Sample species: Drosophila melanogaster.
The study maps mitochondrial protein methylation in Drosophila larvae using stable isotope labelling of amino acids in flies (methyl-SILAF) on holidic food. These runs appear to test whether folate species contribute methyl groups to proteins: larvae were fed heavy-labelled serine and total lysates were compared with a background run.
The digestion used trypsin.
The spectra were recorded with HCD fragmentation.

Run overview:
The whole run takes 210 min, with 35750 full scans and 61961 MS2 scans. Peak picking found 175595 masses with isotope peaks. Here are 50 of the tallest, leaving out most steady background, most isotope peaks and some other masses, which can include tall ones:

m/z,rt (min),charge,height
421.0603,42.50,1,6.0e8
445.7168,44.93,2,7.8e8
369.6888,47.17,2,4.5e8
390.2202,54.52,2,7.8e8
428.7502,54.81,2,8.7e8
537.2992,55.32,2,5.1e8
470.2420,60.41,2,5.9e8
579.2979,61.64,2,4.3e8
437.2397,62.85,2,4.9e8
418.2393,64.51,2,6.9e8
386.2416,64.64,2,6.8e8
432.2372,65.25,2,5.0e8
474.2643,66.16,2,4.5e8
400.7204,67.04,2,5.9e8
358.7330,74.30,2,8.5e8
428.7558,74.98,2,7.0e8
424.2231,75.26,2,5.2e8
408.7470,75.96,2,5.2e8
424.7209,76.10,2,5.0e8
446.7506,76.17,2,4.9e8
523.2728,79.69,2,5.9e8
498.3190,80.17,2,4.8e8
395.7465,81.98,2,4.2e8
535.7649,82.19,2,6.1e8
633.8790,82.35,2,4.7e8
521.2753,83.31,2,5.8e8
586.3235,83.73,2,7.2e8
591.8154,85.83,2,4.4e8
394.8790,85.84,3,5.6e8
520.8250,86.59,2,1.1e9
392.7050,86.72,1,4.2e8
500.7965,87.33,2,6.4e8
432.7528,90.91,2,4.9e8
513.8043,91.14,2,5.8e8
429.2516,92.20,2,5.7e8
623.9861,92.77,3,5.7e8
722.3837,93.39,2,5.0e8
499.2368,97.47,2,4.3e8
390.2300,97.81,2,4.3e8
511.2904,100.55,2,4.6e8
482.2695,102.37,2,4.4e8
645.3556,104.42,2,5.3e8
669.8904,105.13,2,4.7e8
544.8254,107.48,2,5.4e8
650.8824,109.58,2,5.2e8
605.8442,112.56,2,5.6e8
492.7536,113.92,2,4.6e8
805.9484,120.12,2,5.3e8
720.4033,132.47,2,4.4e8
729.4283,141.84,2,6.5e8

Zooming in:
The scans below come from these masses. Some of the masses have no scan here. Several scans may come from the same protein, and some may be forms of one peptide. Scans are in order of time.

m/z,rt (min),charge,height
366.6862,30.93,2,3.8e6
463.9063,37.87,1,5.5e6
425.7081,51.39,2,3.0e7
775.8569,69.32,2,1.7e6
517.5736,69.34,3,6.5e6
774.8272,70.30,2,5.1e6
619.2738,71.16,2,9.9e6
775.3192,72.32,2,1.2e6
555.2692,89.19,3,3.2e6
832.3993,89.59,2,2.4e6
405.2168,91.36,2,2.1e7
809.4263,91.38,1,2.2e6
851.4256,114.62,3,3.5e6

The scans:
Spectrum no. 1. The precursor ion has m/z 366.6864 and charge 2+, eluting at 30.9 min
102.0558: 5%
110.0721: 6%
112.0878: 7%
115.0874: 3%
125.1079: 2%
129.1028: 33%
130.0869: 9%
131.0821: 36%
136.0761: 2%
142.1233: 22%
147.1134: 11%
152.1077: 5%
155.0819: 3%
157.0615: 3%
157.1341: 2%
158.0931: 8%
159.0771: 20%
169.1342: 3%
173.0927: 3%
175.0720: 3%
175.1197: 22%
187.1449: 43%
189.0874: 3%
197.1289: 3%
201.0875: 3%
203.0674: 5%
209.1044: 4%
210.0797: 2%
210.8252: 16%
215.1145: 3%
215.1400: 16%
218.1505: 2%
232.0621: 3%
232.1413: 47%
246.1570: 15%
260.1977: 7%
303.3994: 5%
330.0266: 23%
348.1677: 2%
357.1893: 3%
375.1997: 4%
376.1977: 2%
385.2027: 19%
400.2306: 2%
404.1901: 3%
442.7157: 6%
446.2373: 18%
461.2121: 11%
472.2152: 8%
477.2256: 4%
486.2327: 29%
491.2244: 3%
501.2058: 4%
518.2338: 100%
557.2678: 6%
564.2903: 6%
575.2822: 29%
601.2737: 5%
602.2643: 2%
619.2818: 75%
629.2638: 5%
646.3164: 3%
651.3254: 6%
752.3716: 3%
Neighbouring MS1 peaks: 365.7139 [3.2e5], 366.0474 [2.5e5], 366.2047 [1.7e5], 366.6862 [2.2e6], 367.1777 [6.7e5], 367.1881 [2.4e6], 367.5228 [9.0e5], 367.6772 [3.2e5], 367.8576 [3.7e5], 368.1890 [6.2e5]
Likeliest peptide: ITGGGDGR
Chance of being right: 0.99
Source protein: CG16985 protein (BcDNA:RE30174, Q9VZZ6)
Fragment annotation: y6 at 518.2338, y7 at 619.2818, y2 at 232.1413, a2 at 187.1449, TG-CO internal at 131.0821, y1 at 175.1197, TG internal at 159.0771, b2 at 215.1400, y5 at 461.2121, y1-NH3 at 158.0931, imm R-NH3 at 112.0878, y7-H2O at 601.2737, y6-NH3 at 501.2058, b2-H2O at 197.1289, y4 at 404.1901, y2-NH3 at 215.1145

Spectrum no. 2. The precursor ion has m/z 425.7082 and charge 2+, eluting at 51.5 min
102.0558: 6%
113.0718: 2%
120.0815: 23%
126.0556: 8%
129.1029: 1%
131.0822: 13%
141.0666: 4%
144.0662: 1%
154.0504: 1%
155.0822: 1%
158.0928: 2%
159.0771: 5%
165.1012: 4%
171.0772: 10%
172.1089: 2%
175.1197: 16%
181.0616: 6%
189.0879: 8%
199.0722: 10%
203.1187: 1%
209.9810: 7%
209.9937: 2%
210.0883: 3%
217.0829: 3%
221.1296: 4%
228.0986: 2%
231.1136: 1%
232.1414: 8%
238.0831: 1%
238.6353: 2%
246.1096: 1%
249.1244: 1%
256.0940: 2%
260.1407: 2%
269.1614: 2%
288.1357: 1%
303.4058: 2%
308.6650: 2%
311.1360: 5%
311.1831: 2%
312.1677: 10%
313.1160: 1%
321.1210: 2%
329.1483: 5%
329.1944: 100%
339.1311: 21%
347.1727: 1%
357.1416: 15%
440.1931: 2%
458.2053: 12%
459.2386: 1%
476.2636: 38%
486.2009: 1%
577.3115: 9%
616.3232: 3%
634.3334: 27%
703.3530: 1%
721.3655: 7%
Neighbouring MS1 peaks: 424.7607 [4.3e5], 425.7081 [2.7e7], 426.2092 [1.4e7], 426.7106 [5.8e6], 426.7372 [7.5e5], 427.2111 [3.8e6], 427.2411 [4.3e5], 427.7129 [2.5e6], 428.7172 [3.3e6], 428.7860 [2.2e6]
Likeliest peptide: ESGTFPGR
Chance of being right: 0.99
Source protein: Cytochrome c oxidase subunit 6B1 (CG14235-RA, C1C592)
Fragment annotation: y3 at 329.1944, y4 at 476.2636, y6 at 634.3334, imm F at 120.0815, y1 at 175.1197, b4-H2O at 357.1416, GT-CO internal at 131.0822, b2-H2O at 199.0722, y3-NH3 at 312.1677, y5 at 577.3115, a2 at 189.0879, y2 at 232.1414, y7 at 721.3655, a1 at 102.0558, GT internal at 159.0771, TF-CO internal at 221.1296, GT-H2O internal at 141.0666, y6-H2O at 616.3232, b2 at 217.0829, y4(2+) at 238.6353, y3-H2O at 311.1831, y1-NH3 at 158.0928, y6-H2O(2+) at 308.6650, b3-H2O at 256.0940, y4-NH3 at 459.2386, PG internal at 155.0822, a3 at 246.1096, TF internal at 249.1244, y7-H2O at 703.3530, TF-H2O internal at 231.1136

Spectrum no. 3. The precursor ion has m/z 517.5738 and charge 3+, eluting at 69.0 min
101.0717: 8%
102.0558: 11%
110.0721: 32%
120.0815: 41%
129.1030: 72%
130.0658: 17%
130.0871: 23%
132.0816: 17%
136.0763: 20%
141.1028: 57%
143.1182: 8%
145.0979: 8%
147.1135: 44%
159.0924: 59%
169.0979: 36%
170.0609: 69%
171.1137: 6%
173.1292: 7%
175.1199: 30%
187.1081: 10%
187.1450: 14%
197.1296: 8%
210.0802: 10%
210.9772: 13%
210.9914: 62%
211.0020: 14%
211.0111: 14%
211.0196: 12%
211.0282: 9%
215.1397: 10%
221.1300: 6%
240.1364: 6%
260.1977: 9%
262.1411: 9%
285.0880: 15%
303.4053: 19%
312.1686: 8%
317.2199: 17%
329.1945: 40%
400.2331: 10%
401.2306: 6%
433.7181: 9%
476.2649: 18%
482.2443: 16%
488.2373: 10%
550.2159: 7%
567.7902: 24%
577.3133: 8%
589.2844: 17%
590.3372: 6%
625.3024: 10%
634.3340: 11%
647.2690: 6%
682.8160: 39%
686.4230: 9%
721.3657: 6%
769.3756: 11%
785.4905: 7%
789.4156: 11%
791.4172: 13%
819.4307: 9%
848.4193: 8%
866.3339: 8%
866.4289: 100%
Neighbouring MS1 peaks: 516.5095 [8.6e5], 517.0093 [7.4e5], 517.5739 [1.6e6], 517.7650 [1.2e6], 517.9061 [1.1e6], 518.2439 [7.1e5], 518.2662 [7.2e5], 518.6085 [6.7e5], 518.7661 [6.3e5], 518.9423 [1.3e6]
Compared with scan 2, the neutral mass is about 700.30 Da heavier. Recurring here: that scan's y1, y3, y4, y5, y6 and y7.
Likeliest peptide: WDDQRESGTFPGR
Chance of being right: 0.99
Source protein: Cytochrome c oxidase subunit 6B1 (CG14235-RA, C1C592)
Fragment annotation: imm W at 159.0924, imm F at 120.0815, y3 at 329.1945, y12(2+) at 682.8160, y1 at 175.1199, y10(2+) at 567.7902, y4 at 476.2649, imm E at 102.0558, y6 at 634.3340, y11(2+) at 625.3024, y3-NH3 at 312.1686, imm Q at 101.0717, y5 at 577.3133, y7 at 721.3657

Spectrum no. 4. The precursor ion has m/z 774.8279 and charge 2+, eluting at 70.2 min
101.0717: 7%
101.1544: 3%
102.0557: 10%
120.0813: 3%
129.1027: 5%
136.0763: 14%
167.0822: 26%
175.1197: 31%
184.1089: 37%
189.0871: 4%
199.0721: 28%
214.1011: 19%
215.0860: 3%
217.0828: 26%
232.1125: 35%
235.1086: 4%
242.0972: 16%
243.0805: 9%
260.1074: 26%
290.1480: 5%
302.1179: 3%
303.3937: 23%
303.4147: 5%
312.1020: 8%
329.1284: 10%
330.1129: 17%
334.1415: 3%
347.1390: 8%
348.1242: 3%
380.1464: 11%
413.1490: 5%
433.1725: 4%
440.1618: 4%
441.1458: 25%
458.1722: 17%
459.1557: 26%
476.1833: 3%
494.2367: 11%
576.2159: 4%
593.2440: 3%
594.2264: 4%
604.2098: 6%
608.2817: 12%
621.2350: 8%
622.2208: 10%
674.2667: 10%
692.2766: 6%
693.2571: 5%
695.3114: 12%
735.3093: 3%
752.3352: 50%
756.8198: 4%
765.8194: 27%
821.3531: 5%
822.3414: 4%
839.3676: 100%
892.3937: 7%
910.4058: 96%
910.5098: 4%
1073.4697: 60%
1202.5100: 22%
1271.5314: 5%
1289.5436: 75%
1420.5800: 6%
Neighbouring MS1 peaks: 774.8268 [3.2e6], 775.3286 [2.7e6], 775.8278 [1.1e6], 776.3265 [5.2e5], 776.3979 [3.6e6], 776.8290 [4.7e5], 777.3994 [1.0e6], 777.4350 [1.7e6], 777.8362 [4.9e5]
Likeliest peptide: QMSEYASGSNGFDR
Chance of being right: 0.99
Source protein: CG16985 protein (BcDNA:RE30174, Q9VZZ6)
Fragment annotation: y8 at 839.3676, y9 at 910.4058, y12 at 1289.5436, y10 at 1073.4697, y7 at 752.3352, a2 at 232.1125, y1 at 175.1197, SE-H2O internal at 199.0721, precursor-H2O(2+) at 765.8194, SE internal at 217.0828, b4-NH3 at 459.1557, b2 at 260.1074, y11 at 1202.5100, b4-H2O at 458.1722, b3-NH3 at 330.1129, b2-H2O at 242.0972, imm Y at 136.0763, y6 at 695.3114, y5 at 608.2817, y4 at 494.2367, SEY internal at 380.1464, b3-H2O at 329.1284, b5-NH3 at 622.2208, imm E at 102.0557, b2-NH3 at 243.0805, b3 at 347.1390, b5-H2O at 621.2350, a1 at 101.0717, y9-H2O at 892.3937, y13 at 1420.5800, b6-H2O at 692.2766, y2 at 290.1480, y12-H2O at 1271.5314, b6-NH3 at 693.2571, y8-H2O at 821.3531, SE-CO internal at 189.0871, YA internal at 235.1086, y8-NH3 at 822.3414, imm F at 120.0813, b4 at 476.1833, y7-NH3 at 735.3093, y11-NH3(2+) at 593.2440, MSE internal at 348.1242

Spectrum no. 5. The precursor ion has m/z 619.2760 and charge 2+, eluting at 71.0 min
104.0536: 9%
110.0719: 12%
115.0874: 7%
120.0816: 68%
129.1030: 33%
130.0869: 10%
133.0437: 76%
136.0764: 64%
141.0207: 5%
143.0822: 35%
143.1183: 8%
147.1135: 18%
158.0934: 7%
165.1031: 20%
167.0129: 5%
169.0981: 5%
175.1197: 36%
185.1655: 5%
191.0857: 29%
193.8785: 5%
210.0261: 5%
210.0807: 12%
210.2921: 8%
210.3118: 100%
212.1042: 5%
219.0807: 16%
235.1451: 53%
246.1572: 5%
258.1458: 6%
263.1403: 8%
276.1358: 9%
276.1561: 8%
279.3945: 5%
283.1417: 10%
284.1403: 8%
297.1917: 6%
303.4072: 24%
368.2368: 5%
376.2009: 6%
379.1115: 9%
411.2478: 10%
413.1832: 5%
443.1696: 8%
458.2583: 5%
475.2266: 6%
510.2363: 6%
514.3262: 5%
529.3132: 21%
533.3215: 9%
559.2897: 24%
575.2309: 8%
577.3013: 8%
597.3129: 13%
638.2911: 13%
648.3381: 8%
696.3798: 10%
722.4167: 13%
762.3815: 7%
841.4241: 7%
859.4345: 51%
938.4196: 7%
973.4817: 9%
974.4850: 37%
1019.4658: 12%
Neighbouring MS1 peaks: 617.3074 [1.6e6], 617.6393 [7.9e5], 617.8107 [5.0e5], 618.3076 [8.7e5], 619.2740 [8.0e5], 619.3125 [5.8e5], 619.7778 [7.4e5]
Likeliest peptide: SMC[Carbamidomethyl]PNAW[Oxidation]VEK
Chance of being right: 0.75
Source protein: Cytochrome c oxidase subunit 6B1 (CG14235-RA, C1C592), if the peptide is right
Fragment annotation: imm C(cam) at 133.0437, y7 at 859.4345, y1-H2O at 129.1030, a2 at 191.0857, y4-H2O at 559.2897, y1 at 147.1135, b2 at 219.0807, y8 at 1019.4658, PNA internal at 283.1417, y1-NH3 at 130.0869, b3 at 379.1115, imm M at 104.0536, y2 at 276.1561, y5 at 648.3381, y4 at 577.3013, C[Carbamidomethyl]PNA internal at 443.1696, y6 at 762.3815, y7-H2O at 841.4241, y8(2+) at 510.2363, y2-H2O at 258.1458

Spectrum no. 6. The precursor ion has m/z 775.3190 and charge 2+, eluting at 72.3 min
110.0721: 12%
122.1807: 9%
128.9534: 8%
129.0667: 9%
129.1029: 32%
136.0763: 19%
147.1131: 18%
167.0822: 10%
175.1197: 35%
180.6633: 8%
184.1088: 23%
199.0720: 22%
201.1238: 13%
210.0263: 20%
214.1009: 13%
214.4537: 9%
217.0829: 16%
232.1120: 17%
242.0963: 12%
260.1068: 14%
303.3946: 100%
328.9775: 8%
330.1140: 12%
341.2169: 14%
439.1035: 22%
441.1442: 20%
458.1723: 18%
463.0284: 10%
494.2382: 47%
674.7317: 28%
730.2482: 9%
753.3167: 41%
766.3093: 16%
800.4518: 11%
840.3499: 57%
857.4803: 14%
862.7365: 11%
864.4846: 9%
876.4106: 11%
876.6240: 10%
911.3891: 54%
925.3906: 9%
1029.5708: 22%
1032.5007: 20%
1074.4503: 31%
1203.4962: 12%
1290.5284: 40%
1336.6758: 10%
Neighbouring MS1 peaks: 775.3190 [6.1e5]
Compared with scan 4, the neutral mass is about 0.98 Da heavier. Recurring here: scan 4's b2, y1 and y4. Shifted by that mass: that scan's y7 to 753.3167, y8 to 840.3499, y9 to 911.3891, y10 to 1074.4503, y11 to 1203.4962.
Likeliest peptide: QMSEYASGSN[Deamidated]GFDR
Chance of being right: 0.98
Source protein: CG16985 protein (BcDNA:RE30174, Q9VZZ6)
Fragment annotation: y8 at 840.3499, y9 at 911.3891, y4 at 494.2382, y7 at 753.3167, y12 at 1290.5284, y1 at 175.1197, y10 at 1074.4503, SE-H2O internal at 199.0720, imm Y at 136.0763, b4-H2O at 458.1723, a2 at 232.1120, SE internal at 217.0829, precursor-H2O(2+) at 766.3093, b2 at 260.1068, y11 at 1203.4962, b2-H2O at 242.0963, b3-NH3 at 330.1140

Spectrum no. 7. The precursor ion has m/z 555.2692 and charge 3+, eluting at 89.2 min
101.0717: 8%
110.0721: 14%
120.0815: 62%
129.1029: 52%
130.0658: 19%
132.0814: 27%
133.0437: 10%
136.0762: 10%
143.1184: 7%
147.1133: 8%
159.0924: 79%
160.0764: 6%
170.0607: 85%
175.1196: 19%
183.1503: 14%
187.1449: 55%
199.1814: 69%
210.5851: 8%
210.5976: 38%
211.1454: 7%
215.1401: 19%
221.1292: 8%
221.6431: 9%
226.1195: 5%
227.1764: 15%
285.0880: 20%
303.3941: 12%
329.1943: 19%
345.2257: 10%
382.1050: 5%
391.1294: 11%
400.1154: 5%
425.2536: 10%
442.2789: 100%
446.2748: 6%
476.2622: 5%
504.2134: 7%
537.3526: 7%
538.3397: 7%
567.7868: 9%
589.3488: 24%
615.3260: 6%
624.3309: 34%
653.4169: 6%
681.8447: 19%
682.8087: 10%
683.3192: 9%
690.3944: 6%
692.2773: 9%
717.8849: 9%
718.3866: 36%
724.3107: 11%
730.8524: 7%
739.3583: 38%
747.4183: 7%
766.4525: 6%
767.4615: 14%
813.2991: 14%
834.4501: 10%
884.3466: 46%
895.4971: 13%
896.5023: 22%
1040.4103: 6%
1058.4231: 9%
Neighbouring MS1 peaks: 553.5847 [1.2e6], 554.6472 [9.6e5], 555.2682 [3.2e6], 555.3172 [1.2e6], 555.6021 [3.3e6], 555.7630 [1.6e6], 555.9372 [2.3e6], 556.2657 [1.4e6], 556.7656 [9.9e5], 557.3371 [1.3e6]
Against scan 3, the neutral mass is about 113.09 Da heavier. Moved by the same mass: that scan's y3 to 442.2789 (y4 here), y4 to 589.3488 (y5 here), y5 to 690.3944 (y6 here), y6 to 747.4183 (y7 here), y7 to 834.4501 (y8 here).
Likeliest peptide: WDDQRESGTFPGRI
Chance of being right: 0.99
Source protein: Cytochrome c oxidase subunit 6B1 (CG14235-RA, C1C592)
Fragment annotation: y4 at 442.2789, imm W at 159.0924, imm F at 120.0815, y13(2+) at 739.3583, y11(2+) at 624.3309, y5 at 589.3488, y12(2+) at 681.8447, y3 at 345.2257, y8 at 834.4501, y4-NH3 at 425.2536, y4(2+) at 221.6431, b9-NH3 at 1058.4231, imm Q at 101.0717, y7 at 747.4183, y11-H2O(2+) at 615.3260, y6 at 690.3944

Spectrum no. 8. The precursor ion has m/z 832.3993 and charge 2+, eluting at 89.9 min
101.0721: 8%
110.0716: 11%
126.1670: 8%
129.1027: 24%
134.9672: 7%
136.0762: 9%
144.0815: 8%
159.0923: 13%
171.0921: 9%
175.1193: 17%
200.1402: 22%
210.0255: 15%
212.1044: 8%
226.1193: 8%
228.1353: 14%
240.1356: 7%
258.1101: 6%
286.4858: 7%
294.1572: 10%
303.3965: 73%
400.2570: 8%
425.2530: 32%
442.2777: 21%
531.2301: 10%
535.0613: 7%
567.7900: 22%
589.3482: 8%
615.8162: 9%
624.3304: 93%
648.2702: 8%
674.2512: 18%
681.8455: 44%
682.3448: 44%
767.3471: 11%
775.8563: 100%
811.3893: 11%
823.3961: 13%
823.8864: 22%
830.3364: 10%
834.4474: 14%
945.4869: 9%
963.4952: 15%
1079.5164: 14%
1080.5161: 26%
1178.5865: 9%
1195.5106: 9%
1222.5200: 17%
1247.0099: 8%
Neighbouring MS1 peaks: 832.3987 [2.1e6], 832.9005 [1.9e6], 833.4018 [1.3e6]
Same neutral mass as scan 7, in a different charge state. Recurring here: that scan's y4, y5, y8, y11(2+) and y12(2+).
Likeliest peptide: WDDQRESGTFPGRI
Chance of being right: 0.90
Source protein: Cytochrome c oxidase subunit 6B1 (CG14235-RA, C1C592)
Fragment annotation: y11(2+) at 624.3304, y12(2+) isotope at 682.3448, y12(2+) at 681.8455, y4-NH3 at 425.2530, precursor-NH3(2+) at 823.8864, y4 at 442.2777, b10 at 1222.5200, y9 at 963.4952, y8 at 834.4474, imm W at 159.0923, precursor-H2O(2+) at 823.3961, b6 at 830.3364, y11-NH3(2+) at 615.8162, y9-H2O at 945.4869, y5 at 589.3482, imm Q at 101.0721

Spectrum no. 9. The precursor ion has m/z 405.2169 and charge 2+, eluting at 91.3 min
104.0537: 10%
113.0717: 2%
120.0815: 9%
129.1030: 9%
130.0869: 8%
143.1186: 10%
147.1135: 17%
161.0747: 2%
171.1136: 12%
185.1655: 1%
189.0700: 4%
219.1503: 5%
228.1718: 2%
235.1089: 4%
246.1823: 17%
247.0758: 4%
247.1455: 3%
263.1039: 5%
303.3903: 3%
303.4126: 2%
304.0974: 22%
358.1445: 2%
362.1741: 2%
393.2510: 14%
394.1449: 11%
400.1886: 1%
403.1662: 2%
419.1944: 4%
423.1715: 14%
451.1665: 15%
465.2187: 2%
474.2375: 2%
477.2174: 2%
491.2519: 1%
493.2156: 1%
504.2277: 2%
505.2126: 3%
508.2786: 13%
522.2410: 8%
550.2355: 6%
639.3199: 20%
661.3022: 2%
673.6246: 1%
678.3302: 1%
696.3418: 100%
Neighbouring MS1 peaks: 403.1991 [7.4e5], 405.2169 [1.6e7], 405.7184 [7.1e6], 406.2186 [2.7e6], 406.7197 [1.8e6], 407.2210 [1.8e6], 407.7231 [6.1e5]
Likeliest peptide: LGMDFVK
Chance of being right: 0.99
Source protein: CG16985 protein (BcDNA:RE30174, Q9VZZ6)
Fragment annotation: y6 at 696.3418, GMD internal at 304.0974, y5 at 639.3199, y2 at 246.1823, y1 at 147.1135, GMDF internal at 451.1665, y3 at 393.2510, y4 at 508.2786, b2 at 171.1136, MDF internal at 394.1449, imm M at 104.0537, a2 at 143.1186, y1-H2O at 129.1030, imm F at 120.0815, y1-NH3 at 130.0869, DF internal at 263.1039, FV-CO internal at 219.1503, DF-CO internal at 235.1089, MD internal at 247.0758, GM internal at 189.0700, FV internal at 247.1455, y2-H2O at 228.1718, DFV internal at 362.1741, GM-CO internal at 161.0747, MDFV internal at 493.2156, y6-H2O at 678.3302, y4-NH3 at 491.2519

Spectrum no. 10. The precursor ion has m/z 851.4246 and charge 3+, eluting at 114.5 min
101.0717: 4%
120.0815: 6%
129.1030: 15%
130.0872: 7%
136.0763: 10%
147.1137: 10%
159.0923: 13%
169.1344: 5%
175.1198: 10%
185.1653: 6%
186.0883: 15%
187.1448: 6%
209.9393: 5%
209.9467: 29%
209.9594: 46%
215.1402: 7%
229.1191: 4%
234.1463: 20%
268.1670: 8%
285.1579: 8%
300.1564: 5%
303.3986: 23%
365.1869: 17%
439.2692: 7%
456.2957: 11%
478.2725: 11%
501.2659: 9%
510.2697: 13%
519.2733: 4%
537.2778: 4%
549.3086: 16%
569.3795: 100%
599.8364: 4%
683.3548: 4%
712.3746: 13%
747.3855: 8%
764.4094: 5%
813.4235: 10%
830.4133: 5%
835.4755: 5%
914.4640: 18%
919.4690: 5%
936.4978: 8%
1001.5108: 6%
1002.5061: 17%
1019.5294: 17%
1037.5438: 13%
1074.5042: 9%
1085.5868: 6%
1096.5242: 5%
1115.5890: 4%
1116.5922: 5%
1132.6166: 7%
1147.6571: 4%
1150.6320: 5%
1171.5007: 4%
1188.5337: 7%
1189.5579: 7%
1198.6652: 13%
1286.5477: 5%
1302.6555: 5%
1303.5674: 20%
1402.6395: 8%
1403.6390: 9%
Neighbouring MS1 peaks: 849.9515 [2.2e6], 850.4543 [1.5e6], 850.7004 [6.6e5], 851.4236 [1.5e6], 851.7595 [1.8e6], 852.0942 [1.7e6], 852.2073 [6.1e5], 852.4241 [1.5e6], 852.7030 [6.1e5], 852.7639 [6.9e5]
Likeliest peptide: QGTLHGGLTATIVDNC[Carbamidomethyl]TTYALMSK
Chance of being right: 0.99
Source protein: CG16985 protein (BcDNA:RE30174, Q9VZZ6)
Fragment annotation: y2 at 234.1463, y11 at 1303.5674, y8 at 914.4640, b11-H2O at 1019.5294, y3 at 365.1869, y5 at 549.3086, y1-H2O at 129.1030, b2 at 186.0883, b11 at 1037.5438, b11-H2O(2+) at 510.2697, y6 at 712.3746, y4 at 478.2725, y1 at 147.1137, imm Y at 136.0763, y7 at 813.4235, y12 isotope at 1403.6390, y9 at 1074.5042, y12 at 1402.6395, b10 at 936.4978, b8-NH3 at 747.3855, b12-H2O at 1132.6166, y1-NH3 at 130.0872, y10 at 1188.5337, TL internal at 215.1402, TL-CO internal at 187.1448, y11-NH3 at 1286.5477, b12 at 1150.6320, b10-NH3 at 919.4690, b8 at 764.4094, b5 at 537.2778, b11(2+) at 519.2733, a1 at 101.0717

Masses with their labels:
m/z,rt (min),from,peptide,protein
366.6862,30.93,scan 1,ITGGGDGR,CG16985 protein (Q9VZZ6)
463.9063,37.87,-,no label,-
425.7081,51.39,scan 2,ESGTFPGR,Cytochrome c oxidase subunit 6B1 (C1C592)
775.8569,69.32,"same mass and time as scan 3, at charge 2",WDDQRESGTFPGR,Cytochrome c oxidase subunit 6B1 (C1C592)
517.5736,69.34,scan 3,WDDQRESGTFPGR,Cytochrome c oxidase subunit 6B1 (C1C592)
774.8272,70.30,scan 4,QMSEYASGSNGFDR,CG16985 protein (Q9VZZ6)
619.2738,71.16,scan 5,SMC[Carbamidomethyl]PNAW[Oxidation]VEK (uncertain),"Cytochrome c oxidase subunit 6B1 (C1C592), if the peptide is right"
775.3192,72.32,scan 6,QMSEYASGSN[Deamidated]GFDR,CG16985 protein (Q9VZZ6)
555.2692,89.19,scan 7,WDDQRESGTFPGRI,Cytochrome c oxidase subunit 6B1 (C1C592)
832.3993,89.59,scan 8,WDDQRESGTFPGRI,Cytochrome c oxidase subunit 6B1 (C1C592)
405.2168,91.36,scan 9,LGMDFVK,CG16985 protein (Q9VZZ6)
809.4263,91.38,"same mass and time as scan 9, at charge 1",LGMDFVK,CG16985 protein (Q9VZZ6)
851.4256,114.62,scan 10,QGTLHGGLTATIVDNC[Carbamidomethyl]TTYALMSK,CG16985 protein (Q9VZZ6)

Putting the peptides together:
- Scans 1, 4, 6, 9 and 10: 4 peptides of CG16985 protein (BcDNA:RE30174, Q9VZZ6). These scans cover residues 6-26, 33-40 and 55-78 of its 149 residues.
- Scans 2, 3, 7 and 8: 3 peptides of Cytochrome c oxidase subunit 6B1 (CG14235-RA, C1C592). These scans cover residues 110-123 of its 123 residues. Scan 5 may belong here too.